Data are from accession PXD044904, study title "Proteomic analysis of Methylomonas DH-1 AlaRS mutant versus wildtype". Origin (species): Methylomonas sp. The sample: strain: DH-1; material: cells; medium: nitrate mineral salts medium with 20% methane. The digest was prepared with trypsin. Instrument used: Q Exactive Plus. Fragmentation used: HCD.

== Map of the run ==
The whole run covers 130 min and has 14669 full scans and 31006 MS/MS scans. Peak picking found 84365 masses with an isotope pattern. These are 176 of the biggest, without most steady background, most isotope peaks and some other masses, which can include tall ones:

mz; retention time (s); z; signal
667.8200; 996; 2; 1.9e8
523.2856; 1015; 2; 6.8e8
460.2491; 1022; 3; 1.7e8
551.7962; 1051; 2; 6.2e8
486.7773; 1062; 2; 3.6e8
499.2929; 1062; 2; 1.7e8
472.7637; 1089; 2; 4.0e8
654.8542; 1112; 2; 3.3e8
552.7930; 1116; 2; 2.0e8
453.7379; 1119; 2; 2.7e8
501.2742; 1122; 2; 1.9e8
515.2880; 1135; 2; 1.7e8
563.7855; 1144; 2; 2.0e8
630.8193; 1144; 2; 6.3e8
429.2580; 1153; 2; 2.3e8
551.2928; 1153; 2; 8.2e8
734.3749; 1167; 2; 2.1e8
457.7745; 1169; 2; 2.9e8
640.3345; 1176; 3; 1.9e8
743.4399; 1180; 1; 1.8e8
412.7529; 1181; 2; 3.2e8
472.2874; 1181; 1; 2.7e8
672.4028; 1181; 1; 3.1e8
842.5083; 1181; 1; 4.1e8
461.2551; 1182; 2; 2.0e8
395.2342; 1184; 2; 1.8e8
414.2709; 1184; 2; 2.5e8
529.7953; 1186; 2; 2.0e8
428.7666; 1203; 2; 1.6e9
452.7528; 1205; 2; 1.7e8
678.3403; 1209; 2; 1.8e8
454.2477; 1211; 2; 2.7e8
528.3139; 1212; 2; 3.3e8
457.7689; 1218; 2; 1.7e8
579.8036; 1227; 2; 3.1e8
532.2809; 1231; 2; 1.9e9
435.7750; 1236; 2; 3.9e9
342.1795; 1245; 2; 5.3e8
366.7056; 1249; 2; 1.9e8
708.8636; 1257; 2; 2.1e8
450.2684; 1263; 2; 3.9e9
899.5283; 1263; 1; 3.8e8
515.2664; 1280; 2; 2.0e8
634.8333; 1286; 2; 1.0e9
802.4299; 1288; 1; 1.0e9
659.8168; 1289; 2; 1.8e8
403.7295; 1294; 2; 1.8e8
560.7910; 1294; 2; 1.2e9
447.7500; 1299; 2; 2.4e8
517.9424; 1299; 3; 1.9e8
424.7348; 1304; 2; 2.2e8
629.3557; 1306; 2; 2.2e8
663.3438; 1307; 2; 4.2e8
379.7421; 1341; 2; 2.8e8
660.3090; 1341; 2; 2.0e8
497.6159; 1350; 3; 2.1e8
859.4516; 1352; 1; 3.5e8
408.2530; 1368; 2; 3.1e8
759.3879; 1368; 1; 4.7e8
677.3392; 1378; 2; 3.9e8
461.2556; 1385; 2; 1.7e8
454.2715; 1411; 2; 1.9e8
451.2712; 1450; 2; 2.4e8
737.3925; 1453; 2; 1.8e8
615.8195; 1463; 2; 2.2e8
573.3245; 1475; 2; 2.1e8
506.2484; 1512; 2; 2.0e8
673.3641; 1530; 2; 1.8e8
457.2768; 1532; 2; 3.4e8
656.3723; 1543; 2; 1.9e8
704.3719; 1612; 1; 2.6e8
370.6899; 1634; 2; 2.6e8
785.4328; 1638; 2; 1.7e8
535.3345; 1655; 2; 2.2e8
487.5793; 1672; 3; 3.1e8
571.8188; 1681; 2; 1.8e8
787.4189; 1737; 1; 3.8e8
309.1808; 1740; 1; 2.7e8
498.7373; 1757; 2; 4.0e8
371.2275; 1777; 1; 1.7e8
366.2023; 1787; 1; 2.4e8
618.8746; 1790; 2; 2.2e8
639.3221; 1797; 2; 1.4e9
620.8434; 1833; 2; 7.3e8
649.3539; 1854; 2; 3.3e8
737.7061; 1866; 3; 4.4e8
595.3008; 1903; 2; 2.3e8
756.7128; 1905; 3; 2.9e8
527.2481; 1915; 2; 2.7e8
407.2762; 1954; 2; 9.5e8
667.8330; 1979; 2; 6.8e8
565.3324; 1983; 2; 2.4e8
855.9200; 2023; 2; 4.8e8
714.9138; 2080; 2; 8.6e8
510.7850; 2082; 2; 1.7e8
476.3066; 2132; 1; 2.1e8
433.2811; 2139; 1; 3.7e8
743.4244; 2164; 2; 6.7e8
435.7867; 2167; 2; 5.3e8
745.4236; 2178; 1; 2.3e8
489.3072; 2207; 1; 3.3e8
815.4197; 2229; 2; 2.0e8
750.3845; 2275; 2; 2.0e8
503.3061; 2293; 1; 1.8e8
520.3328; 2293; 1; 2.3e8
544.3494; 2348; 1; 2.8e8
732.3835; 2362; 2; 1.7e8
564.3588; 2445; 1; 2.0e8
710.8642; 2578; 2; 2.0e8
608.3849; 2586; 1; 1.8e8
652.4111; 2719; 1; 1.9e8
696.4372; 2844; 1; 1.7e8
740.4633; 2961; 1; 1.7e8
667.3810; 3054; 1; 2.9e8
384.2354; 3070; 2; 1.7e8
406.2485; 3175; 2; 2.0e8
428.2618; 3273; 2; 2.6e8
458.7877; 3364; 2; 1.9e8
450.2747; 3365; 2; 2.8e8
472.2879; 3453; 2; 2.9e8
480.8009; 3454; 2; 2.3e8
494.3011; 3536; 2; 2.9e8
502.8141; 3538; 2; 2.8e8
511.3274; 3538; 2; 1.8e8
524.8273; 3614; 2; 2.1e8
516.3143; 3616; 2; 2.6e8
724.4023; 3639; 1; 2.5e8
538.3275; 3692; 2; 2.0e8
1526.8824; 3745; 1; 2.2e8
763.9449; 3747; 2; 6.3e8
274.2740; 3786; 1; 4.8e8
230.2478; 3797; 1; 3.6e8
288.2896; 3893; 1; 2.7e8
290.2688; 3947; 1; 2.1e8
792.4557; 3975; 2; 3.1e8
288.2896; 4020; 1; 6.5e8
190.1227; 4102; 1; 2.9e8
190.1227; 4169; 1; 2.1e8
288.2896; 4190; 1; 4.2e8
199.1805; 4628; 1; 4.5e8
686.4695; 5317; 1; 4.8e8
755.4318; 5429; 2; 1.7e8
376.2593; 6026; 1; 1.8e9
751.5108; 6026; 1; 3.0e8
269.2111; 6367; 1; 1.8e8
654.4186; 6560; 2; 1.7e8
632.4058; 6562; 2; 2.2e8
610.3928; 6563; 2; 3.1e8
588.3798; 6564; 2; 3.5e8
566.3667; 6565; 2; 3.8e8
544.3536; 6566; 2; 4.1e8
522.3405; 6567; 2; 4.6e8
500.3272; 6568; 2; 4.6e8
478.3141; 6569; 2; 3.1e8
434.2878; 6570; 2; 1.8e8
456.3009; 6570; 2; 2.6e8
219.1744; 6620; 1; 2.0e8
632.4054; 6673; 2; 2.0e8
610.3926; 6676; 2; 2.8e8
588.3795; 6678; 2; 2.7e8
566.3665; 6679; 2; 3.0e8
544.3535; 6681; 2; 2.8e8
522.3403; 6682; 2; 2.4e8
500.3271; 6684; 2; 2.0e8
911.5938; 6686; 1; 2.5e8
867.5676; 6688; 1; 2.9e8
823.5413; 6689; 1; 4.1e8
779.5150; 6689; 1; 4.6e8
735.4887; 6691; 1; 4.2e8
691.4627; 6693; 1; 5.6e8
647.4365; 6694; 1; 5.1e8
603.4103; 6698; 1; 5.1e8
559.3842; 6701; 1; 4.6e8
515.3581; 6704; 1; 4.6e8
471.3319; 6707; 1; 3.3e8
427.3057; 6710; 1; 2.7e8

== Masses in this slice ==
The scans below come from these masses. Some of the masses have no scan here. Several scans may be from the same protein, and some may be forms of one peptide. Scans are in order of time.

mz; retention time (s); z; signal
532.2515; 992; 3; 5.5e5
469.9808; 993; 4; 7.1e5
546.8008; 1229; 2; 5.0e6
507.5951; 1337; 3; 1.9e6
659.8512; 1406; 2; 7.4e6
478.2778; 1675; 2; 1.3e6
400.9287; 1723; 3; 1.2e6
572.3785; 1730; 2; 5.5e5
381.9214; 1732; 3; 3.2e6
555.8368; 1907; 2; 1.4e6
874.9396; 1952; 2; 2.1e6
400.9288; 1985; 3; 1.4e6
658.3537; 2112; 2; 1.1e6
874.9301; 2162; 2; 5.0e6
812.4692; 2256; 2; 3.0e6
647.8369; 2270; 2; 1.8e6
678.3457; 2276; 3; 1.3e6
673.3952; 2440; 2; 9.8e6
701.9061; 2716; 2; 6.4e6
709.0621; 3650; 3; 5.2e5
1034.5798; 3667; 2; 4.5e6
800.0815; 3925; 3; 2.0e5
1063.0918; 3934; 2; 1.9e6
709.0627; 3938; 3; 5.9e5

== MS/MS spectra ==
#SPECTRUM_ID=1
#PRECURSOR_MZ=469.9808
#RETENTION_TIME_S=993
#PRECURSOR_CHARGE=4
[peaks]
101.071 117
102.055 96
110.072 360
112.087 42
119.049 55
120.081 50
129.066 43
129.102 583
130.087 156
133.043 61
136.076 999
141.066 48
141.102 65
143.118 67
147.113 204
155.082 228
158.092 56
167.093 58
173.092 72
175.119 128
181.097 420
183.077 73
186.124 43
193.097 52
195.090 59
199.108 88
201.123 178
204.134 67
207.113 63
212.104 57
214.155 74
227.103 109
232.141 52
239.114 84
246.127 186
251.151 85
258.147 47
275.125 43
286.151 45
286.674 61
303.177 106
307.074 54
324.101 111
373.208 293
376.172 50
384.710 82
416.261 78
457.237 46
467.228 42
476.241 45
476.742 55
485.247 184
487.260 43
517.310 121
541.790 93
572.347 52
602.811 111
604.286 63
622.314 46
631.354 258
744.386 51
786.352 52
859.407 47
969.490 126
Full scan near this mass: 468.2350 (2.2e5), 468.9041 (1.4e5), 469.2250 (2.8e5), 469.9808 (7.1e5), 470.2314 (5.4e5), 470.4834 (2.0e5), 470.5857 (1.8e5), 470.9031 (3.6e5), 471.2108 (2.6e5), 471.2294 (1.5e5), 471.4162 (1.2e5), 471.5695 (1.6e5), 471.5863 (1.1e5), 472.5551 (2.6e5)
Peak annotations: no assignments
Candidates, best first: unknown

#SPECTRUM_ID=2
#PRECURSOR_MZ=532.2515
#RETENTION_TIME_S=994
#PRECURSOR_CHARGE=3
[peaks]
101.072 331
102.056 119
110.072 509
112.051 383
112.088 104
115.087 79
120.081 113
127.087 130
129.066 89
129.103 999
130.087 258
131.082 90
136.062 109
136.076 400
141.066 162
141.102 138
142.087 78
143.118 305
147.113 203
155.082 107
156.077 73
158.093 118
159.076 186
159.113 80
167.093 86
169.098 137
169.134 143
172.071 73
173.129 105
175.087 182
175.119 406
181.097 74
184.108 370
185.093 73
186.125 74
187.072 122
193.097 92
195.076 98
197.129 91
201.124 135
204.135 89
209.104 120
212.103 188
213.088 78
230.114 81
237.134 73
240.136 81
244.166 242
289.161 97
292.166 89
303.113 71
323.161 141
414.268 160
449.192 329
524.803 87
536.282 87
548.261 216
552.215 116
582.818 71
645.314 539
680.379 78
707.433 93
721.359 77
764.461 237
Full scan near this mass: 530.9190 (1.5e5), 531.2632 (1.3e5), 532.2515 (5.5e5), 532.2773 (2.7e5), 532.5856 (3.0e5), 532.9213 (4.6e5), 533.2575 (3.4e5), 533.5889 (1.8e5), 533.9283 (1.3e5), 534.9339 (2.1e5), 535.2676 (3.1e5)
Peak annotations:
- 175.119: y1 +R
- 289.161: y2 +N
- 449.192: y3 +C(+57.02)
- 548.261: y4 +V
- 645.314: y5 +P
- 323.161: y5++
- 187.072: b2 +AD
- 536.282: b5 +LVH
- 721.359: b7 +AN
- 158.093: y1-NH3
- 159.076: a2
- 110.072: immonium H
- 112.088: immonium R-NH3
Candidates, best first:
1. ADLVHANNDPVC(+57.02)NR [0.98]
Source protein: Uncharacterized protein (A1356_20760, A0A291IJV7, Methylomonas koyamae)

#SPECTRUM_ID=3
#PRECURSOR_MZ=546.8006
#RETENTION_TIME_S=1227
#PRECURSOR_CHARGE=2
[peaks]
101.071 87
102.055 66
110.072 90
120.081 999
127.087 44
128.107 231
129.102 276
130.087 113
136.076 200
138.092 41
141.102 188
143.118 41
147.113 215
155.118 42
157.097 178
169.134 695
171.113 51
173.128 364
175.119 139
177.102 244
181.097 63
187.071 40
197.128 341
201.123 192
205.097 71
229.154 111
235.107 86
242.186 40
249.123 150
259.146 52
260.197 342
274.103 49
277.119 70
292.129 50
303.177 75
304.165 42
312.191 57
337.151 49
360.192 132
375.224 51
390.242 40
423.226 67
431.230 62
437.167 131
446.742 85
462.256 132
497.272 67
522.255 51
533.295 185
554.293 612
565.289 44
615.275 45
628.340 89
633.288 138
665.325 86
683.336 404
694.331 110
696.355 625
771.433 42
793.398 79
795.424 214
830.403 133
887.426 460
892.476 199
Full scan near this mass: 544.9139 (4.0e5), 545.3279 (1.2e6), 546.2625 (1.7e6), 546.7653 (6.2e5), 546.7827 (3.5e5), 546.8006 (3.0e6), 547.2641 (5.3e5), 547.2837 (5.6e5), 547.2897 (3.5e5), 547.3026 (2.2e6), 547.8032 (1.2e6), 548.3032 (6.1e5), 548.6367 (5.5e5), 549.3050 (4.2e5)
Peak annotations:
- 147.113: y1 +K
- 260.197: y2 +L
- 375.224: y3 +D
- 462.256: y4 +S
- 533.295: y5 +A
- 696.355: y6 +Y
- 795.424: y7 +V
- 892.476: y8 +P
- 446.742: y8++
- 201.123: b2 +VT
- 129.102: y1-H2O
- 130.087: y1-NH3
- 242.186: y2-H2O
- 173.128: a2
- 274.103: ASD internal
- 360.192: PVY internal
- 431.230: PVYA internal
- 437.167: YASD internal
- 633.288: PVYASD internal
- 136.076: immonium Y
Candidates, best first:
1. VTPVYASDLK [0.99]
Source protein: Formate--tetrahydrofolate ligase (fhs, A0A177NJG0, Methylomonas koyamae)

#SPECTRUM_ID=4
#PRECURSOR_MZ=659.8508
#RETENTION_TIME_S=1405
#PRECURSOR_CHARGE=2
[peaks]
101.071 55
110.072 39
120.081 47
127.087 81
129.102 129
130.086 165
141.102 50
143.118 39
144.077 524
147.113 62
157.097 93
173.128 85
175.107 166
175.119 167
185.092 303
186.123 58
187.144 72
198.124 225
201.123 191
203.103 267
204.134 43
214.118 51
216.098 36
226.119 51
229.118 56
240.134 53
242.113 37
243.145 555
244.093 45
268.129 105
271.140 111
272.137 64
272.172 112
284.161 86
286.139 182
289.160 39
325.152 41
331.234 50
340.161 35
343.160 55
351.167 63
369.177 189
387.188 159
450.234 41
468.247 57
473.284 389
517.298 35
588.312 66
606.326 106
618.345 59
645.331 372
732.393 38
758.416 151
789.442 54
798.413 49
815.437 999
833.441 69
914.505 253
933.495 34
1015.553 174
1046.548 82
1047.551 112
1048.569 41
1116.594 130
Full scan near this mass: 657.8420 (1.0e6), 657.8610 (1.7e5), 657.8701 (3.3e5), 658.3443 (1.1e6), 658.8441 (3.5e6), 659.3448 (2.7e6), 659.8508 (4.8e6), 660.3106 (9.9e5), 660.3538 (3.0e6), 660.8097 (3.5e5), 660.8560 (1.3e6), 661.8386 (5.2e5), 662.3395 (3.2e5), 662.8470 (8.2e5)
Peak annotations:
- 175.119: y1 +R
- 289.160: y2 +N
- 473.284: y4 +AL
- 588.312: y5 +D
- 645.331: y6 +G
- 758.416: y7 +L
- 815.437: y8 +G
- 914.505: y9 +V
- 1015.553: y10 +T
- 1116.594: y11 +T
- 203.103: b2 +TT
- 272.137: y2-NH3
- 798.413: y8-NH3
- 185.092: b2-H2O
- 286.139: b3-H2O
- 387.188: b4-H2O
- 175.107: a2
- 129.102: VG-CO internal
- 157.097: VG internal
- 173.128: TV-CO internal
- 201.123: TV internal
- 244.093: GDA internal
- 343.160: GLGD internal
Candidates, best first:
1. TTTTVGLGDALNR [0.99]
Source protein: Formate--tetrahydrofolate ligase (fhs, A0A177NJG0, Methylomonas koyamae)

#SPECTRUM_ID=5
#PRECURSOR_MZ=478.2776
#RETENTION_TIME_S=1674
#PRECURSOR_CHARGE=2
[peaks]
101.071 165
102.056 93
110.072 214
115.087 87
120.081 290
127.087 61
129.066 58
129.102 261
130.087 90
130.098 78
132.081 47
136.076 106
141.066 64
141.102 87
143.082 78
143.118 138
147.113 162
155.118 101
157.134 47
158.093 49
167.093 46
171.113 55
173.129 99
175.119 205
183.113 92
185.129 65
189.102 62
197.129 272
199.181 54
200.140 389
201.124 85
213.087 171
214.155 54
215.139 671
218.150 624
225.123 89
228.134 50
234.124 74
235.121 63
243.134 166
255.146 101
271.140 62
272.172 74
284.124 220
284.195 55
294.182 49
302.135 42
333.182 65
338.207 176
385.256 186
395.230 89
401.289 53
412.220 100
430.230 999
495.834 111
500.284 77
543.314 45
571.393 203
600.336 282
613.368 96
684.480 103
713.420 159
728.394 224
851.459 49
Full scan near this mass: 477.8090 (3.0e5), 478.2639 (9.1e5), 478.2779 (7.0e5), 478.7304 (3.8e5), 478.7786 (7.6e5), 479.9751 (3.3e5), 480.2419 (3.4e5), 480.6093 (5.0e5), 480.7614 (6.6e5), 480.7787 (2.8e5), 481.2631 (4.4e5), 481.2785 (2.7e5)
Peak annotations:
- 147.113: y1 +K
- 218.150: y2 +A
- 430.230: y4 +PD
- 543.314: y5 +I
- 600.336: y6 +G
- 713.420: y7 +L
- 243.134: b2 +EL
- 129.102: y1-H2O
- 130.087: y1-NH3
- 200.140: y2-H2O
- 201.124: y2-NH3
- 412.220: y4-H2O
- 225.123: b2-H2O
- 338.207: b3-H2O
- 395.230: b4-H2O
- 102.056: a1
- 215.139: a2
- 143.118: LG-CO internal
- 171.113: LG internal
- 213.087: PD internal
- 284.124: PDA internal
- 284.195: LLG internal
Candidates, best first:
1. ELLGIPDAK [0.99]
Source protein: Uncharacterized protein (A1356_20760, A0A291IJV7, Methylomonas koyamae)
Further peaks fit a co-eluting peptide: NIDLDLPR (2+, m/z 478.26): y1 175.119, b2 228.134, y2 272.172, y3 385.256, y4 500.284, y5 613.368, y6 728.394

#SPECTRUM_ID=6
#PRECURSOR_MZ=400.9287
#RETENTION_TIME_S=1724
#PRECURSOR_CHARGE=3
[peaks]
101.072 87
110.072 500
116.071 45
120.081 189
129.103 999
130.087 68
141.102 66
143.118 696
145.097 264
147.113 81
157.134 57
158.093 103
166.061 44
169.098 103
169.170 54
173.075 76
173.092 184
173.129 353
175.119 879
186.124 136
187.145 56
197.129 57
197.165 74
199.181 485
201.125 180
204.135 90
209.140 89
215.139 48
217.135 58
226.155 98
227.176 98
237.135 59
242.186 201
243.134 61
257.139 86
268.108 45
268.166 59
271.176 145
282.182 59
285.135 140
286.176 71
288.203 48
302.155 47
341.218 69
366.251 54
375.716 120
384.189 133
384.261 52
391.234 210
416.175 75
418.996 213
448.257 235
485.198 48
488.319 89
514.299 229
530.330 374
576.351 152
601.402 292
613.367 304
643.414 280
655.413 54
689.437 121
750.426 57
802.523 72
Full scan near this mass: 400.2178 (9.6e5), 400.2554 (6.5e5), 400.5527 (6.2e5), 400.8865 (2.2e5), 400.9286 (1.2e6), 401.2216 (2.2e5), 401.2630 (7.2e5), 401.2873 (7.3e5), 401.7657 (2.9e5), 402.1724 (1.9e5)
Peak annotations:
- 147.113: y1 +K
- 391.234: y3 +PF
- 576.351: y4 +K(+57.02)
- 689.437: y5 +I
- 802.523: y6 +I
- 227.176: b2 +LI
- 129.103: y1-H2O
- 130.087: y1-NH3
- 199.181: a2
- 120.081: immonium F
Candidates, best first:
1. LITAIIK(+57.02)PFK [0.40]
2. none of these [0.60]
Source protein: Transcriptional regulator (A1356_04330, A0A177NKR6, Methylomonas koyamae), if the peptide is right

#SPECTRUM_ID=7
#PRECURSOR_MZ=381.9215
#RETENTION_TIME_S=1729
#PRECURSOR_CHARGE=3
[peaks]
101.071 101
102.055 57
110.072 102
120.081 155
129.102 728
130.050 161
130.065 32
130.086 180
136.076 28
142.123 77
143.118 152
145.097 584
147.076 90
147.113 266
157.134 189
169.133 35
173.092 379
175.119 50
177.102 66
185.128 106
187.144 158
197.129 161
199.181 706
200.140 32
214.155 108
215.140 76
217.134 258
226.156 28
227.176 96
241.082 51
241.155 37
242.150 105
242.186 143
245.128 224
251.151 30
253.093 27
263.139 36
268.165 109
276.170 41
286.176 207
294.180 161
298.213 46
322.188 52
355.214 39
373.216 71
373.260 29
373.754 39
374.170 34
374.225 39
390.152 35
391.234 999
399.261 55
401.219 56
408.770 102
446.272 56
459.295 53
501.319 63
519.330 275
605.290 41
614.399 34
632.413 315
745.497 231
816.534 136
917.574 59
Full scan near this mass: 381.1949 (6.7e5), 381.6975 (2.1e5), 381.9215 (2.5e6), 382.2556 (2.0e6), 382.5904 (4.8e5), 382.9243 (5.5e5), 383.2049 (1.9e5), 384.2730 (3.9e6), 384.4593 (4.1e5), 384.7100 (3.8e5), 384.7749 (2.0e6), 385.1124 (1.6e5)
Peak annotations:
- 147.113: y1 +K
- 294.180: y2 +F
- 391.234: y3 +P
- 519.330: y4 +K
- 632.413: y5 +I
- 745.497: y6 +I
- 816.534: y7 +A
- 408.770: y7++
- 917.574: y8 +T
- 459.295: y8++
- 227.176: b2 +LI
- 399.261: b4 +TA
- 129.102: y1-H2O
- 130.086: y1-NH3
- 276.170: y2-H2O
- 501.319: y4-H2O
- 199.181: a2
- 145.097: TA-CO internal
- 157.134: AI-CO internal
- 173.092: TA internal
- 185.128: AI internal
- 187.144: IT-CO internal
- 197.129: IT-H2O internal
- 215.140: IT internal
- 217.134: PF-CO internal
- 226.156: KP internal
- 242.186: IK internal
- 245.128: PF internal
- 268.165: ITA-H2O internal
- 286.176: ITA internal
- 298.213: AII internal
- 120.081: immonium F
Candidates, best first:
1. LITAIIKPFK [0.99]
Source protein: Transcriptional regulator (A1356_04330, A0A177NKR6, Methylomonas koyamae)

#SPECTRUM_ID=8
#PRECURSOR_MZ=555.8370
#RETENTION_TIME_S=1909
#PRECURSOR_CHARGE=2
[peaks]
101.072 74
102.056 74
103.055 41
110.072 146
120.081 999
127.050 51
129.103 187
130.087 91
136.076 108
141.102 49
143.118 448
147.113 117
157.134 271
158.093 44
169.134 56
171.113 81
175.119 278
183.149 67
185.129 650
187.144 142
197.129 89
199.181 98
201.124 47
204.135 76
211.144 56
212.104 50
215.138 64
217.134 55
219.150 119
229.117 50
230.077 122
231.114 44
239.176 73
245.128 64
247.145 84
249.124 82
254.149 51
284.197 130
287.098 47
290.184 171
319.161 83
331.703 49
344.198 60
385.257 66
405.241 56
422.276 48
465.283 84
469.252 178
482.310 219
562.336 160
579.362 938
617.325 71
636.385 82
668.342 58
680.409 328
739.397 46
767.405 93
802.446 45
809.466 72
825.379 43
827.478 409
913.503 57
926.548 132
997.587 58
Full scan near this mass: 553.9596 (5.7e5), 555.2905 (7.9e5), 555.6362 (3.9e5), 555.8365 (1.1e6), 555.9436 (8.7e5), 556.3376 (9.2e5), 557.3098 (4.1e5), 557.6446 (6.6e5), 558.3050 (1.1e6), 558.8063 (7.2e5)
Peak annotations:
- 175.119: y1 +R
- 385.257: y3 +PI
- 482.310: y4 +P
- 579.362: y5 +P
- 290.184: y5++
- 680.409: y6 +T
- 827.478: y7 +F
- 926.548: y8 +V
- 997.587: y9 +A
- 185.129: b2 +IA
- 284.197: b3 +V
- 158.093: y1-NH3
- 465.283: y4-NH3
- 562.336: y5-NH3
- 331.703: y6-H2O++
- 809.466: y7-H2O
- 405.241: y7-H2O++
- 157.134: a2
- 143.118: AV-CO internal
- 171.113: AV internal
- 183.149: PI-CO internal
- 211.144: PI internal
- 219.150: VF-CO internal
- 231.114: FT-H2O internal
- 247.145: VF internal
- 249.124: FT internal
- 120.081: immonium F
Candidates, best first:
1. IAVFTPPPIR [0.99]
Source protein: Efflux pump membrane transporter (A1356_17815, A0A291IGY6, Methylomonas koyamae)

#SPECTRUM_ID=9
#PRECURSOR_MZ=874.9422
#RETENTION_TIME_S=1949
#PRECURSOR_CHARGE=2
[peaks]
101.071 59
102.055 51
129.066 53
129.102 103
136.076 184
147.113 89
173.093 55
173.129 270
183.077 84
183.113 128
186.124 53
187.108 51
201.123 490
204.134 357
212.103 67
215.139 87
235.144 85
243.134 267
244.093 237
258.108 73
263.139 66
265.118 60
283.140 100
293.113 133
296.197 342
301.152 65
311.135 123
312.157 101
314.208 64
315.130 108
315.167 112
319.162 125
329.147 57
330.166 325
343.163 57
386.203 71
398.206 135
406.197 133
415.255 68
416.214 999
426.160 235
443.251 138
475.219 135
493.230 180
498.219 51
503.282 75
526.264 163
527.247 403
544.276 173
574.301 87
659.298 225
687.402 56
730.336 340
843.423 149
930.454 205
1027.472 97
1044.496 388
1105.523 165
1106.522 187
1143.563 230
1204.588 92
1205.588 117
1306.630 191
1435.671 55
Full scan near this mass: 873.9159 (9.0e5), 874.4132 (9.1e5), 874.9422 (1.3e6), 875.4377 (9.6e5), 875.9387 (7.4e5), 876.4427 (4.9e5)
Peak annotations:
- 147.113: y1 +K
- 204.134: y2 +G
- 319.162: y3 +D
- 416.214: y4 +P
- 544.276: y5 +Q
- 659.298: y6 +D
- 730.336: y7 +A
- 843.423: y8 +L
- 930.454: y9 +S
- 1044.496: y10 +N
- 1143.563: y11 +V
- 1306.630: y12 +Y
- 1435.671: y13 +E
- 201.123: b2 +IS
- 314.208: b3 +L
- 443.251: b4 +E
- 129.102: y1-H2O
- 186.124: y2-H2O
- 187.108: y2-NH3
- 301.152: y3-H2O
- 398.206: y4-H2O
- 526.264: y5-H2O
- 527.247: y5-NH3
- 1027.472: y10-NH3
- 183.113: b2-H2O
- 296.197: b3-H2O
- 173.129: a2
- 415.255: a4
- 215.139: LE-CO internal
- 235.144: YV-CO internal
- 243.134: LE internal
- 244.093: DQ internal
- 263.139: YV internal
- 265.118: EY-CO internal
- 293.113: EY internal
- 312.157: SLE-H2O internal
- 315.130: ADQ internal
- 315.167: NSL internal
- 330.166: SLE internal
- 386.203: NSLA internal
- 406.197: LEY internal
- 493.230: SLEY internal
- 101.071: immonium Q
- 102.055: immonium E
- 136.076: immonium Y
Candidates, best first:
1. ISLEYVNSLADQPDGK [0.99]
Source protein: Formate--tetrahydrofolate ligase (fhs, A0A177NJG0, Methylomonas koyamae)
Further peaks fit a co-eluting peptide: EAGADVVGMDDLAEQVK (2+, m/z 873.91): b3 258.108, b4 329.147, y4 503.282, y6 687.402, y10 1105.523, y11 1204.588

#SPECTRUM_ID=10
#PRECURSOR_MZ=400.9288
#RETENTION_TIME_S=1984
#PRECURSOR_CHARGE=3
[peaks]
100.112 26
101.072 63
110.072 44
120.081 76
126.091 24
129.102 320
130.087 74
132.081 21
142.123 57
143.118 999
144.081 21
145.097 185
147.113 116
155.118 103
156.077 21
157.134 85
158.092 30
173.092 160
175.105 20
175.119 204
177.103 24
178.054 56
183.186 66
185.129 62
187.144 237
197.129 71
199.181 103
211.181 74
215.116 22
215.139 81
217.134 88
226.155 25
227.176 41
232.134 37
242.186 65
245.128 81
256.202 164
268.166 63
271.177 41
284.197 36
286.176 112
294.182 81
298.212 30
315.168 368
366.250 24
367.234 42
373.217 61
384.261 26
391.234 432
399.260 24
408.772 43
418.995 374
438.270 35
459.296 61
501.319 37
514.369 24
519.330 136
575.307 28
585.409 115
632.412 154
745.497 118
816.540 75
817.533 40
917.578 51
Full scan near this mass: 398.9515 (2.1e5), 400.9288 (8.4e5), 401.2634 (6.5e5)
Against scan 7, this peptide measures about 57.02 Da heavier. Shared peaks include that scan's y3, y4, y5, y6, y7, y7++, y8 and y8++. Moved by the same mass: scan 7's b2 to 284.197.
Peak annotations:
- 147.113: y1 +K
- 294.182: y2 +F
- 391.234: y3 +P
- 519.330: y4 +K
- 632.412: y5 +I
- 745.497: y6 +I
- 816.540: y7 +A
- 408.772: y7++
- 917.578: y8 +T
- 459.296: y8++
- 284.197: b2 +(+57.02)-LI
- 129.102: y1-H2O
- 130.087: y1-NH3
- 501.319: y4-H2O
- 367.234: b3-H2O
- 438.270: b4-H2O
- 143.118: a1
- 256.202: a2
- 145.097: TA-CO internal
- 157.134: AI-CO internal
- 173.092: TA internal
- 185.129: AI internal
- 187.144: IT-CO internal
- 197.129: IT-H2O internal
- 199.181: II-CO internal
- 215.139: IT internal
- 217.134: PF-CO internal
- 226.155: KP internal
- 227.176: II internal
- 242.186: IK internal
- 245.128: PF internal
- 268.166: ITA-H2O internal
- 286.176: ITA internal
- 298.212: AII internal
- 399.260: ITAI internal
- 120.081: immonium F
Candidates, best first:
1. (+57.02)-LITAIIKPFK [0.70]
2. none of these [0.30]
Source protein: Transcriptional regulator (A1356_04330, A0A177NKR6, Methylomonas koyamae), if the peptide is right

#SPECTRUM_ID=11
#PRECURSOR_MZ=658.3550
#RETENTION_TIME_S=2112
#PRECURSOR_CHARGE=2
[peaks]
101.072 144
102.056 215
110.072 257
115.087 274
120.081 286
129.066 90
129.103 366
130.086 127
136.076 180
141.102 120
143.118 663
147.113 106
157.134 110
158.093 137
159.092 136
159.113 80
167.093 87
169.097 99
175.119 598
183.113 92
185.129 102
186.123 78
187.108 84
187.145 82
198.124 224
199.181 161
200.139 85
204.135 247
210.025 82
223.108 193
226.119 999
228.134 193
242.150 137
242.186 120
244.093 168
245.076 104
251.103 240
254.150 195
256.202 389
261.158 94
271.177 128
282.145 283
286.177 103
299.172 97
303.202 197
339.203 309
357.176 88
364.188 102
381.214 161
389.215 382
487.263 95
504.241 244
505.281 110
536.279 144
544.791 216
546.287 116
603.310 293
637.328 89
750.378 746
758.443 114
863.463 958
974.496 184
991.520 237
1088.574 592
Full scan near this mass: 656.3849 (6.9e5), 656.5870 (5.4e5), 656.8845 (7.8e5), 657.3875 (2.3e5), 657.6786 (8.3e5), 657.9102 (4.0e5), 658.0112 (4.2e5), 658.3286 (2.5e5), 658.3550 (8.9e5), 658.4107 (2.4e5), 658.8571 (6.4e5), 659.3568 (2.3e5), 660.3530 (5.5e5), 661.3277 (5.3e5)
Peak annotations:
- 175.119: y1 +R
- 389.215: y3 +VD
- 504.241: y4 +D
- 603.310: y5 +V
- 750.378: y6 +F
- 863.463: y7 +L
- 991.520: y8 +Q
- 1088.574: y9 +P
- 544.791: y9++
- 129.066: b2 +AG
- 228.134: b3 +V
- 158.093: y1-NH3
- 974.496: y8-NH3
- 487.263: y8-H2O++
- 536.279: y9-NH3++
- 101.072: a2
- 200.139: a3
- 254.150: GVP internal
- 339.203: PQL internal
- 120.081: immonium F
Candidates, best first:
1. AGVPQLFVDVDR [0.99]
Source protein: Efflux pump membrane transporter (A1356_17815, A0A291IGY6, Methylomonas koyamae)

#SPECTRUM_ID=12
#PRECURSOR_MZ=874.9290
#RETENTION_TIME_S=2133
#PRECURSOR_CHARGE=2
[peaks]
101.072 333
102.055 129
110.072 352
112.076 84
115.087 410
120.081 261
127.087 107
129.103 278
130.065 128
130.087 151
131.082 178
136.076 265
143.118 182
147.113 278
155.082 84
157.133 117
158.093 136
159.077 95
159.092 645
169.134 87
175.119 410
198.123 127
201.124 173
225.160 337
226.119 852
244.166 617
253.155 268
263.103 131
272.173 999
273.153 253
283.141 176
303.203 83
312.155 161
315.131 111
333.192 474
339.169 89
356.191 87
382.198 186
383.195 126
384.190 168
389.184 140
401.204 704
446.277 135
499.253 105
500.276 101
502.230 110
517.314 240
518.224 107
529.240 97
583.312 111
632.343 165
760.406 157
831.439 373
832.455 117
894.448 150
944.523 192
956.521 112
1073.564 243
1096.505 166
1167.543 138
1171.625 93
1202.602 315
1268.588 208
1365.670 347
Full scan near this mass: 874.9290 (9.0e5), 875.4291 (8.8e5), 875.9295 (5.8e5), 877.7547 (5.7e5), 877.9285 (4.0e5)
Peak annotations:
- 147.113: y1 +K
- 333.192: y2 +W
- 446.277: y3 +L
- 517.314: y4 +A
- 632.343: y5 +D
- 760.406: y6 +Q
- 831.439: y7 +A
- 944.523: y8 +I
- 1073.564: y9 +E
- 1202.602: y10 +E
- 1365.670: y11 +Y
- 159.077: b2 +TG
- 384.190: b4 +PQ
- 129.103: y1-H2O
- 130.087: y1-NH3
- 529.240: b5-H2O
- 131.082: a2
- 356.191: a4
- 283.141: GPQ internal
- 315.131: AQD internal
- 389.184: PQY internal
- 518.224: PQYE internal
- 101.072: immonium Q
- 102.055: immonium E
- 136.076: immonium Y
- 159.092: immonium W
Candidates, best first:
1. TGPQYEEIAQDALWK [0.99]
Source protein: Uncharacterized protein (A1356_20760, A0A291IJV7, Methylomonas koyamae)

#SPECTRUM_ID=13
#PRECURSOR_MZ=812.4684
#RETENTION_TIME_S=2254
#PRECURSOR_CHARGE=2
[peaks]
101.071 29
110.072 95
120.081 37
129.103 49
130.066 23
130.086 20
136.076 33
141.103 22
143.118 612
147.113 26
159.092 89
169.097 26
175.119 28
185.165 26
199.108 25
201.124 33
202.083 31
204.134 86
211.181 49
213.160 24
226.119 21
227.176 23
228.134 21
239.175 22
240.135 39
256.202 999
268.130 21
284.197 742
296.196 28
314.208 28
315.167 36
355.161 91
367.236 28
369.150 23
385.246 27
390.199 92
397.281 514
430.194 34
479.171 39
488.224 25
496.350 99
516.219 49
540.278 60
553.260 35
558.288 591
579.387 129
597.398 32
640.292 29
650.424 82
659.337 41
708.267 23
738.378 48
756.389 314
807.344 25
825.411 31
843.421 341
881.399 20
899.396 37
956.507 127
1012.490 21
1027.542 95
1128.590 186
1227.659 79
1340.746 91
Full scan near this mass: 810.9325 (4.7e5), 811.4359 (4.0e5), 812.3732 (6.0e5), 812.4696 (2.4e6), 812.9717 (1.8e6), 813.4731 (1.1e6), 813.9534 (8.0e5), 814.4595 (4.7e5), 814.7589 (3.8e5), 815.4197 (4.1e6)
Peak annotations:
- 147.113: y1 +K
- 204.134: y2 +G
- 390.199: y4 +GE
- 558.288: y6 +PA
- 659.337: y7 +T
- 756.389: y8 +P
- 843.421: y9 +S
- 956.507: y10 +I
- 1027.542: y11 +A
- 1128.590: y12 +T
- 1227.659: y13 +V
- 1340.746: y14 +L
- 284.197: b2 +(+57.02)-LI
- 397.281: b3 +L
- 496.350: b4 +V
- 597.398: b5 +T
- 129.103: y1-H2O
- 130.086: y1-NH3
- 315.167: y3-H2O
- 540.278: y6-H2O
- 738.378: y8-H2O
- 825.411: y9-H2O
- 579.387: b5-H2O
- 650.424: b6-H2O
- 143.118: a1
- 256.202: a2
- 141.103: PA-CO internal
- 169.097: PA internal
- 185.165: LV-CO internal
- 199.108: PT internal
- 201.124: VT internal
- 213.160: LV internal
- 226.119: PAG internal
- 227.176: IL internal
- 296.196: LVT-H2O internal
- 314.208: LVT internal
- 355.161: PAGE internal
- 385.246: LVTA internal
- 553.260: PTPAGE internal
Candidates, best first:
1. (+57.02)-LILVTAISPTPAGEGK [0.75]
2. none of these [0.25]
Source protein: Formate--tetrahydrofolate ligase (fhs, A0A177NJG0, Methylomonas koyamae), if the peptide is right

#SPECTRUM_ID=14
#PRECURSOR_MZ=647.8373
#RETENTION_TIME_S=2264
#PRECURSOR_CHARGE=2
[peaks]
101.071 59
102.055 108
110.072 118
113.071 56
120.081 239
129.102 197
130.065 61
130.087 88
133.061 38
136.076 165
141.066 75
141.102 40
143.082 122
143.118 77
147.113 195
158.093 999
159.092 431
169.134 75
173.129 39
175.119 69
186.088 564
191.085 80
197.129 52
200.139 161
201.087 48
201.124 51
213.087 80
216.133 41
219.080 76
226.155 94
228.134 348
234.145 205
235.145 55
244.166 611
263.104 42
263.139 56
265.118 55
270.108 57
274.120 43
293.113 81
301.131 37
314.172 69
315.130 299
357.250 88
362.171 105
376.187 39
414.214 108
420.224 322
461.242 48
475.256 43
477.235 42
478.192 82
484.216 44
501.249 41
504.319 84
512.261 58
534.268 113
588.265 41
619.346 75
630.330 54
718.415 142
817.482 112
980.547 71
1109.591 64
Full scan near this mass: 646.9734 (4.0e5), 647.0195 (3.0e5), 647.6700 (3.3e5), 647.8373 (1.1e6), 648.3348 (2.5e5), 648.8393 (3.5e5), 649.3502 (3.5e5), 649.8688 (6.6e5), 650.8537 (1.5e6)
Peak annotations:
- 147.113: y1 +K
- 244.166: y2 +P
- 357.250: y3 +L
- 504.319: y4 +F
- 619.346: y5 +D
- 718.415: y6 +V
- 817.482: y7 +V
- 980.547: y8 +Y
- 1109.591: y9 +E
- 186.088: b2 +(+57.02)-GA
- 315.130: b3 +E
- 478.192: b4 +Y
- 129.102: y1-H2O
- 130.087: y1-NH3
- 226.155: y2-H2O
- 158.093: a2
- 201.087: AE internal
- 235.145: YV-CO internal
- 263.104: DF internal
- 263.139: YV internal
- 265.118: EY-CO internal
- 293.113: EY internal
- 314.172: VVD internal
- 362.171: VDF internal
- 376.187: DFL internal
- 461.242: VVDF internal
- 475.256: VDFL internal
- 477.235: YVVD internal
- 102.055: immonium E
- 120.081: immonium F
- 136.076: immonium Y
Candidates, best first:
1. (+57.02)-GAEYVVDFLPK [0.70]
2. none of these [0.30]
Source protein: Transcriptional regulator (A1356_04330, A0A177NKR6, Methylomonas koyamae), if the peptide is right

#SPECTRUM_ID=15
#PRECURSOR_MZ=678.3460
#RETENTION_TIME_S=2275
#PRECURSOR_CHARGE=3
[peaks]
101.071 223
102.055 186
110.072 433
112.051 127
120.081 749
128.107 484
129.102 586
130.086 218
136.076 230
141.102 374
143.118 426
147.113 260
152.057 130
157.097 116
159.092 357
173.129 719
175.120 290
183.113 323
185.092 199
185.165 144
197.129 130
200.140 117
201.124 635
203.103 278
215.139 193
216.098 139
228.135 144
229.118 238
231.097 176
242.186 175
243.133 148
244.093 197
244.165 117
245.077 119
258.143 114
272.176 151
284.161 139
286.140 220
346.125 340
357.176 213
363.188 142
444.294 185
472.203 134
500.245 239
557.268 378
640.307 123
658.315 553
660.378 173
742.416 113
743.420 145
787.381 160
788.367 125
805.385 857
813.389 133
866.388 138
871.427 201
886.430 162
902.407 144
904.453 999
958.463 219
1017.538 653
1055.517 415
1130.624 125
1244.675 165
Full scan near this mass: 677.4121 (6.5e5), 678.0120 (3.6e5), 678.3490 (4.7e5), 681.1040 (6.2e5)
Peak annotations:
- 147.113: y1 +K
- 363.188: y3 +TD
- 500.245: y4 +H
- 557.268: y5 +G
- 658.315: y6 +T
- 805.385: y7 +F
- 904.453: y8 +V
- 1017.538: y9 +I
- 1130.624: y10 +I
- 1244.675: y11 +N
- 201.124: b2 +VT
- 788.367: b7
- 902.407: b8 +N
- 129.102: y1-H2O
- 130.086: y1-NH3
- 640.307: y6-H2O
- 787.381: y7-H2O
- 958.463: y17-NH3++
- 183.113: b2-H2O
- 284.161: b3-H2O
- 173.129: a2
- 185.092: TT-H2O internal
- 200.140: NI-CO internal
- 203.103: TT internal
- 215.139: LE-CO internal
- 216.098: EN-CO internal
- 228.135: NI internal
- 229.118: DL internal
- 231.097: TE internal
- 243.133: LE internal
- 244.093: EN internal
- 245.077: ED internal
- 346.125: TED internal
- 357.176: LEN internal
- 472.203: DLEN internal
- 102.055: immonium E
- 110.072: immonium H
- 120.081: immonium F
Candidates, best first:
1. VTTEDLENIIVFTGHTDK via the M+1 peak [0.99]
Source protein: Uncharacterized protein (A1356_20760, A0A291IJV7, Methylomonas koyamae)

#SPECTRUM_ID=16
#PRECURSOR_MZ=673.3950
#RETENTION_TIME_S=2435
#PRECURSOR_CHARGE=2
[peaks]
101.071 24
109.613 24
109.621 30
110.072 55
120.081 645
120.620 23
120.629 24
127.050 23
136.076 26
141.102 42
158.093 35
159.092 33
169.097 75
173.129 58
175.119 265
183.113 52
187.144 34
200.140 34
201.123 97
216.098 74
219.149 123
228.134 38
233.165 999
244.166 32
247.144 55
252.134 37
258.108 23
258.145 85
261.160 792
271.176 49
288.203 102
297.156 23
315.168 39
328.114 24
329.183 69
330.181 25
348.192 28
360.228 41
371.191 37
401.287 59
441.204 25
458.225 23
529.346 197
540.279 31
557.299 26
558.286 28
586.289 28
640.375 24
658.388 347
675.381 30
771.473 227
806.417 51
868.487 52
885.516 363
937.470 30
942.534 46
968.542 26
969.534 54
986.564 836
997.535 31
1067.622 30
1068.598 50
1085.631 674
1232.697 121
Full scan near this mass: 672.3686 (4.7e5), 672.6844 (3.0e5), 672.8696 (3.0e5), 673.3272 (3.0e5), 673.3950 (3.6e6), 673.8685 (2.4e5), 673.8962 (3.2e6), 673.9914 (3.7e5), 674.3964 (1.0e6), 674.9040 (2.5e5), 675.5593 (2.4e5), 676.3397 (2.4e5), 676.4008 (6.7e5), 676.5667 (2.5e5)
Peak annotations:
- 175.119: y1 +R
- 288.203: y2 +I
- 401.287: y3 +I
- 529.346: y4 +Q
- 658.388: y5 +E
- 771.473: y6 +L
- 885.516: y7 +N
- 986.564: y8 +T
- 1085.631: y9 +V
- 1232.697: y10 +F
- 261.160: b2 +IF
- 360.228: b3 +V
- 158.093: y1-NH3
- 271.176: y2-NH3
- 640.375: y5-H2O
- 868.487: y7-NH3
- 969.534: y8-NH3
- 1067.622: y9-H2O
- 1068.598: y9-NH3
- 558.286: b5-NH3
- 233.165: a2
- 173.129: VT-CO internal
- 183.113: VT-H2O internal
- 200.140: NL-CO internal
- 201.123: VT internal
- 216.098: TN internal
- 219.149: FV-CO internal
- 228.134: NL internal
- 247.144: FV internal
- 258.108: EQ internal
- 297.156: VTN-H2O internal
- 315.168: VTN internal
- 329.183: TNL internal
- 330.181: FVT-H2O internal
- 348.192: FVT internal
- 371.191: LEQ internal
- 458.225: TNLE internal
- 101.071: immonium Q
- 120.081: immonium F
Candidates, best first:
1. IFVTNLEQIIR [0.99]
Source protein: Transcriptional regulator (A1356_04330, A0A177NKR6, Methylomonas koyamae)

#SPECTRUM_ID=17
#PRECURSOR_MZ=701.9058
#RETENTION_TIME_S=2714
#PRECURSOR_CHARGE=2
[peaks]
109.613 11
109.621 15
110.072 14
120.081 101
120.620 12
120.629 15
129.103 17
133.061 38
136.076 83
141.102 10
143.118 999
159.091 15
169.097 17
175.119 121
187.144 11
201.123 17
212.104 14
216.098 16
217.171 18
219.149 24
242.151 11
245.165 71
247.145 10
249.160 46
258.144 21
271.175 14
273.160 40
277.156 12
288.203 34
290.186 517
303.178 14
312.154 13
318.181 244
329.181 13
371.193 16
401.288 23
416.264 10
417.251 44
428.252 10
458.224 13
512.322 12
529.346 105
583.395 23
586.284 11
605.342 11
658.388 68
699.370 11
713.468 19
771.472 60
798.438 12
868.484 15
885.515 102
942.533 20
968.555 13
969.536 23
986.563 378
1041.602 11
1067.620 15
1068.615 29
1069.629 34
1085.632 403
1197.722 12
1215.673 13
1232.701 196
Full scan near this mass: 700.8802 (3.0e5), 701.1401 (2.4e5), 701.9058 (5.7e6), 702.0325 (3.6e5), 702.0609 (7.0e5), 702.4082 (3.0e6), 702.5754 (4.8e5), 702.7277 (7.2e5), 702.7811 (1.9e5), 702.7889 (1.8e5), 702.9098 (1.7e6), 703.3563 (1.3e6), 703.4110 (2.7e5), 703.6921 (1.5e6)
Relative to scan 16, this peptide measures about 57.02 Da heavier. Shared peaks include that scan's y3, y4, y5, y6, y7, y8, y9 and y10. Shifted by that mass: that scan's b2 to 318.181, b3 to 417.251.
Peak annotations:
- 175.119: y1 +R
- 288.203: y2 +I
- 401.288: y3 +I
- 529.346: y4 +Q
- 658.388: y5 +E
- 771.472: y6 +L
- 885.515: y7 +N
- 986.563: y8 +T
- 1085.632: y9 +V
- 1232.701: y10 +F
- 318.181: b2 +(+57.02)-IF
- 417.251: b3 +V
- 271.175: y2-NH3
- 512.322: y4-NH3
- 868.484: y7-NH3
- 968.555: y8-H2O
- 969.536: y8-NH3
- 1067.620: y9-H2O
- 1068.615: y9-NH3
- 1215.673: y10-NH3
- 143.118: a1
- 290.186: a2
- 201.123: VT internal
- 216.098: TN internal
- 219.149: FV-CO internal
- 242.151: QI internal
- 247.145: FV internal
- 329.181: TNL internal
- 371.193: LEQ internal
- 428.252: VTNL internal
- 458.224: TNLE internal
- 120.081: immonium F
Candidates, best first:
1. (+57.02)-IFVTNLEQIIR [0.85]
2. none of these [0.15]
Source protein: Transcriptional regulator (A1356_04330, A0A177NKR6, Methylomonas koyamae)

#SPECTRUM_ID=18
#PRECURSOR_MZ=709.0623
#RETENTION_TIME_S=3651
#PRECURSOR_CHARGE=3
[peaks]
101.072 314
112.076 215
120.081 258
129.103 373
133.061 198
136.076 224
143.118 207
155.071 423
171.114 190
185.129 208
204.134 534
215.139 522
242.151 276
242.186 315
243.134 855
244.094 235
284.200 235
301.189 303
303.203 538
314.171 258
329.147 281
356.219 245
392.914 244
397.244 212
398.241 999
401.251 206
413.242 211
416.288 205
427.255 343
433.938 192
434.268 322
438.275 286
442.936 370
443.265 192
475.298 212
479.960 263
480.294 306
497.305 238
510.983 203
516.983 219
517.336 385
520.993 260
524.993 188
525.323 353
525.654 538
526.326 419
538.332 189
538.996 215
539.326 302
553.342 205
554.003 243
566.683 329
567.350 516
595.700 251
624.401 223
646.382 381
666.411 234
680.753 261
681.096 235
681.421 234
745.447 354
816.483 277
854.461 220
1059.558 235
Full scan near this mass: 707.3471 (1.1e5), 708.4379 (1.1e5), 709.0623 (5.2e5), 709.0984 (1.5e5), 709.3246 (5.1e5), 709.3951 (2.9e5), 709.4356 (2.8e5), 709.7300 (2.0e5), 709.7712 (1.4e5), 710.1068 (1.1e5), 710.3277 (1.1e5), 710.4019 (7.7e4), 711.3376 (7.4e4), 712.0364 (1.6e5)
Peak annotations: no assignments
Candidates, best first: not identified

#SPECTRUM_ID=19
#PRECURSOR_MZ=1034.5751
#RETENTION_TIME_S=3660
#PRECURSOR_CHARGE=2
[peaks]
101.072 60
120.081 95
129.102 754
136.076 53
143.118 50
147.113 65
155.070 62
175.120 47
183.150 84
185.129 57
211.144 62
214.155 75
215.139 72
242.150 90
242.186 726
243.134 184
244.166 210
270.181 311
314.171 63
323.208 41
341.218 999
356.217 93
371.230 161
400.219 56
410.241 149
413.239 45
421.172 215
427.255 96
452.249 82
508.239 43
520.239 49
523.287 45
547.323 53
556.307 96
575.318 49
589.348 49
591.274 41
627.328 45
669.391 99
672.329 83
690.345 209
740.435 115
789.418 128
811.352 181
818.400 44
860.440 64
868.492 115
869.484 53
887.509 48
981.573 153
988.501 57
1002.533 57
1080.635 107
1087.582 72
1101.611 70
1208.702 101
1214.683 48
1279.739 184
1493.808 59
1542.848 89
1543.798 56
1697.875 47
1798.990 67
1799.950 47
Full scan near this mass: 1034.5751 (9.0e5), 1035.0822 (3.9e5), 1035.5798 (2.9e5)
Peak annotations:
- 147.113: y1 +K
- 589.348: y5
- 887.509: y8 +QAV
- 1002.533: y9 +D
- 1101.611: y10 +V
- 1214.683: y11 +I
- 1542.848: y14 +AEQ
- 243.134: b2 +LE
- 356.217: b3 +I
- 427.255: b4 +A
- 129.102: y1-H2O
- 215.139: a2
- 101.072: immonium Q
Candidates, best first:
1. LEIAVAEQIVDQAVETIVK [0.90]
Source protein: Transcriptional regulator (A1356_04330, A0A177NKR6, Methylomonas koyamae)

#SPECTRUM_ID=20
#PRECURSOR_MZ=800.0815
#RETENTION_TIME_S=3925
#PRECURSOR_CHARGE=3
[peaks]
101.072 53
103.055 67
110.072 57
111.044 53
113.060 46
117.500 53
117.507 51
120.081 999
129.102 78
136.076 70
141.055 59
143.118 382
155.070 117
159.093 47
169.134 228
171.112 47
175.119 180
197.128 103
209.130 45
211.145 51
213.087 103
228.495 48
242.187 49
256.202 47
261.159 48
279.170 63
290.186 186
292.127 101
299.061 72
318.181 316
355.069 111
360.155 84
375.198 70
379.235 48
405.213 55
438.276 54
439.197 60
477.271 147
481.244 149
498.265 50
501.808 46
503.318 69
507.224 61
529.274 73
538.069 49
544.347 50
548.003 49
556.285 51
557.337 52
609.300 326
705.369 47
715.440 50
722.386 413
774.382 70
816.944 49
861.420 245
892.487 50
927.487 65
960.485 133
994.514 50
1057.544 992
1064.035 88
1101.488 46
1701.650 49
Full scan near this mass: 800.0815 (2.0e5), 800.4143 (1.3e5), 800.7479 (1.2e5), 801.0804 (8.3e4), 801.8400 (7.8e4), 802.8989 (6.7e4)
Peak annotations:
- 175.119: y1 +R
- 375.198: y3 +AE
- 774.382: y6 +NWV
- 861.420: y7 +S
- 960.485: y8 +V
- 1057.544: y9 +P
- 529.274: y9++
- 171.112: b1 +(+57.02)-I
- 318.181: b2 +F
- 481.244: b3 +Y
- 609.300: b4 +Q
- 722.386: b5 +L
- 143.118: a1
- 290.186: a2
- 169.134: PV-CO internal
- 197.128: PV internal
- 211.145: LP internal
- 213.087: PD internal
- 261.159: FI internal
- 292.127: YQ internal
- 360.155: PDF internal
- 405.213: YQL internal
- 439.197: FYQ internal
- 507.224: PDFF internal
- 101.072: immonium Q
- 120.081: immonium F
- 136.076: immonium Y
- 159.093: immonium W
Candidates, best first:
1. (+57.02)-IFYQLPDFFIPVSNWVAER [0.90]
Source protein: Uncharacterized protein (A1356_20760, A0A291IJV7, Methylomonas koyamae)

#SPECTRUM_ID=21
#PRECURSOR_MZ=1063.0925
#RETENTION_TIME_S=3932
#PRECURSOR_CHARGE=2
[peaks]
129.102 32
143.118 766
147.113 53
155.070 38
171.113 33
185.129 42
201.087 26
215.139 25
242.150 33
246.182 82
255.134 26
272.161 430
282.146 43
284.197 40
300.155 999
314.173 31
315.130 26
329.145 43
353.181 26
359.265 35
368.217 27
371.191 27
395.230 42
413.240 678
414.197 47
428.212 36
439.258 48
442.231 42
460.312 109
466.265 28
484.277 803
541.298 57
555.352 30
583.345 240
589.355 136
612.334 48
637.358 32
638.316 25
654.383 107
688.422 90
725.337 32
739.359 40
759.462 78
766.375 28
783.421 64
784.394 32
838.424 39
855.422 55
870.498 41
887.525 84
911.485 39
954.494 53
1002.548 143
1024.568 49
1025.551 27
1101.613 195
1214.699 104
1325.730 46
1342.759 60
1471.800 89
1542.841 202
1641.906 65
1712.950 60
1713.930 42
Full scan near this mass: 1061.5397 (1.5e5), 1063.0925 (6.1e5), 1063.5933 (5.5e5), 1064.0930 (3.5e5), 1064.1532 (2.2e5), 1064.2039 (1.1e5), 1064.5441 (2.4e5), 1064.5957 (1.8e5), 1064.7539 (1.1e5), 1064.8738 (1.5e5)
Against scan 19, the neutral mass is about 57.03 Da heavier. Shared peaks include that scan's y1, y5, y8, y9, y10, y11 and y14.
Peak annotations:
- 147.113: y1 +K
- 246.182: y2 +V
- 359.265: y3 +I
- 460.312: y4 +T
- 589.355: y5 +E
- 688.422: y6 +V
- 759.462: y7 +A
- 887.525: y8 +Q
- 1002.548: y9 +D
- 1101.613: y10 +V
- 1214.699: y11 +I
- 1342.759: y12 +Q
- 1471.800: y13 +E
- 1542.841: y14 +A
- 1641.906: y15 +V
- 1712.950: y16 +A
- 171.113: b1 +(+57.02)-L
- 300.155: b2 +E
- 413.240: b3 +I
- 484.277: b4 +A
- 583.345: b5 +V
- 654.383: b6 +A
- 783.421: b7 +E
- 911.485: b8 +Q
- 1024.568: b9 +I
- 129.102: y1-H2O
- 870.498: y8-NH3
- 1325.730: y12-NH3
- 282.146: b2-H2O
- 395.230: b3-H2O
- 466.265: b4-H2O
- 143.118: a1
- 272.161: a2
- 555.352: a5
- 185.129: IA internal
- 201.087: AE internal
- 215.139: TI internal
- 242.150: QI internal
- 284.197: IAV internal
- 314.173: EIA internal
- 315.130: DQA internal
- 329.145: AEQ internal
- 353.181: EQI-H2O internal
- 371.191: EQI internal
- 414.197: VDQA internal
- 428.212: VAEQ internal
- 442.231: AEQI internal
Candidates, best first:
1. (+57.02)-LEIAVAEQIVDQAVETIVK [0.85]
2. none of these [0.15]
Source protein: Transcriptional regulator (A1356_04330, A0A177NKR6, Methylomonas koyamae)

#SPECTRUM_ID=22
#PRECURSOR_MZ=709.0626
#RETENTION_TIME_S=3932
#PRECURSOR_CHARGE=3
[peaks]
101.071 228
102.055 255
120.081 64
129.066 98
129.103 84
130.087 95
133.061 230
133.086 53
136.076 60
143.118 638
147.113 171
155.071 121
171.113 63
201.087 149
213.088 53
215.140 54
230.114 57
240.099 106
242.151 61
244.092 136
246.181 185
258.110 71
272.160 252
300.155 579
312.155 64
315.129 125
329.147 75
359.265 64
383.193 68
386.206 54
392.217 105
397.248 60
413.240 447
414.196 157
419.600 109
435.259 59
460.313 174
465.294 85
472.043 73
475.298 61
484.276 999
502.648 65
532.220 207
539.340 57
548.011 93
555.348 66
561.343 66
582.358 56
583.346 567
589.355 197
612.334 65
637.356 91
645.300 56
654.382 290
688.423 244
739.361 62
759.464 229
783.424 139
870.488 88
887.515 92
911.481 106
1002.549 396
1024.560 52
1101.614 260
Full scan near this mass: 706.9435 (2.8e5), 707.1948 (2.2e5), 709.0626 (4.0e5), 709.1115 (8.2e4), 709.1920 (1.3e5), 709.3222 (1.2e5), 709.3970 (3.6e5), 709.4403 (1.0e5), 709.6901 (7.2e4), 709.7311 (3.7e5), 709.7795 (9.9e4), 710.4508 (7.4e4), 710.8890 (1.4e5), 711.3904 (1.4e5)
The same neutral mass as scan 21, in a different charge state and at about the same time. Shared peaks include scan 21's y3, y4, y5, y6, y7, y8, y9 and y10.
Peak annotations:
- 147.113: y1 +K
- 246.181: y2 +V
- 359.265: y3 +I
- 460.313: y4 +T
- 589.355: y5 +E
- 688.423: y6 +V
- 759.464: y7 +A
- 887.515: y8 +Q
- 1002.549: y9 +D
- 1101.614: y10 +V
- 171.113: b1 +(+57.02)-L
- 300.155: b2 +E
- 413.240: b3 +I
- 484.276: b4 +A
- 583.346: b5 +V
- 654.382: b6 +A
- 783.424: b7 +E
- 911.481: b8 +Q
- 1024.560: b9 +I
- 129.103: y1-H2O
- 130.087: y1-NH3
- 870.488: y8-NH3
- 435.259: y8-H2O++
- 143.118: a1
- 272.160: a2
- 555.348: a5
- 201.087: AE internal
- 215.140: TI internal
- 230.114: EQ-CO internal
- 240.099: EQ-H2O internal
- 242.151: QI internal
- 244.092: DQ internal
- 258.110: EQ internal
- 315.129: DQA internal
- 329.147: AEQ internal
- 414.196: VDQA internal
- 101.071: immonium Q
- 102.055: immonium E
Candidates, best first:
1. (+57.02)-LEIAVAEQIVDQAVETIVK [0.90]
Source protein: Transcriptional regulator (A1356_04330, A0A177NKR6, Methylomonas koyamae)

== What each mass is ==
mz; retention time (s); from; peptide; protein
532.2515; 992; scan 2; ADLVHANNDPVC(+57.02)NR; Uncharacterized protein (A0A291IJV7)
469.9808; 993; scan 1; unknown; -
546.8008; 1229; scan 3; VTPVYASDLK; fhs
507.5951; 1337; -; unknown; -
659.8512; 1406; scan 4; TTTTVGLGDALNR; fhs
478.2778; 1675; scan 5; ELLGIPDAK; Uncharacterized protein (A0A291IJV7)
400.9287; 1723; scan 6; LITAIIK(+57.02)PFK (only a guess); Transcriptional regulator (A0A177NKR6), if the peptide is right
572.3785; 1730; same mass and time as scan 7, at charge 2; LITAIIKPFK; Transcriptional regulator (A0A177NKR6)
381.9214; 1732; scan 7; LITAIIKPFK; Transcriptional regulator (A0A177NKR6)
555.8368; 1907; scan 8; IAVFTPPPIR; Efflux pump membrane transporter (A0A291IGY6)
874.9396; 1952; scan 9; ISLEYVNSLADQPDGK; fhs
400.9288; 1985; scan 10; (+57.02)-LITAIIKPFK (uncertain); Transcriptional regulator (A0A177NKR6), if the peptide is right
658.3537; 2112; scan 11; AGVPQLFVDVDR; Efflux pump membrane transporter (A0A291IGY6)
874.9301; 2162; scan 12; TGPQYEEIAQDALWK; Uncharacterized protein (A0A291IJV7)
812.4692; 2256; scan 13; (+57.02)-LILVTAISPTPAGEGK (uncertain); fhs, if the peptide is right
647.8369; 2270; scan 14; (+57.02)-GAEYVVDFLPK (uncertain); Transcriptional regulator (A0A177NKR6), if the peptide is right
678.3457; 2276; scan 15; VTTEDLENIIVFTGHTDK via the M+1 peak; Uncharacterized protein (A0A291IJV7)
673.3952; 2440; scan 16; IFVTNLEQIIR; Transcriptional regulator (A0A177NKR6)
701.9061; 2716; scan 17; (+57.02)-IFVTNLEQIIR; Transcriptional regulator (A0A177NKR6)
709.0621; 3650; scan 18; unknown; -
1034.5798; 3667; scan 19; LEIAVAEQIVDQAVETIVK; Transcriptional regulator (A0A177NKR6)
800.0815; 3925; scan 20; (+57.02)-IFYQLPDFFIPVSNWVAER; Uncharacterized protein (A0A291IJV7)
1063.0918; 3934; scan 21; (+57.02)-LEIAVAEQIVDQAVETIVK; Transcriptional regulator (A0A177NKR6)
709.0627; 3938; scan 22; (+57.02)-LEIAVAEQIVDQAVETIVK; Transcriptional regulator (A0A177NKR6)

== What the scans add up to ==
- Scans 2, 5, 12, 15 and 20: 5 peptides of Uncharacterized protein (A1356_20760, A0A291IJV7, Methylomonas koyamae). These scans cover residues 47-61, 122-135, 164-182, 185-193 and 280-297 of its 408 residues.
- Scans 3, 4 and 9: 3 peptides of Formate--tetrahydrofolate ligase (fhs, A0A177NJG0, Methylomonas koyamae). These scans cover residues 40-55, 72-84 and 231-240 of its 557 residues. Scan 13 may belong here too.
- Scans 7, 16, 17, 19, 21 and 22: 3 peptides of Transcriptional regulator (A1356_04330, A0A177NKR6, Methylomonas koyamae). These scans cover residues 3-12, 61-79 and 91-101 of its 112 residues. Scans 6, 10 and 14 may belong here too.
- Scans 8 and 11: 2 peptides of Efflux pump membrane transporter (A1356_17815, A0A291IGY6, Methylomonas koyamae). These scans cover residues 673-682 and 731-742 of its 1057 residues.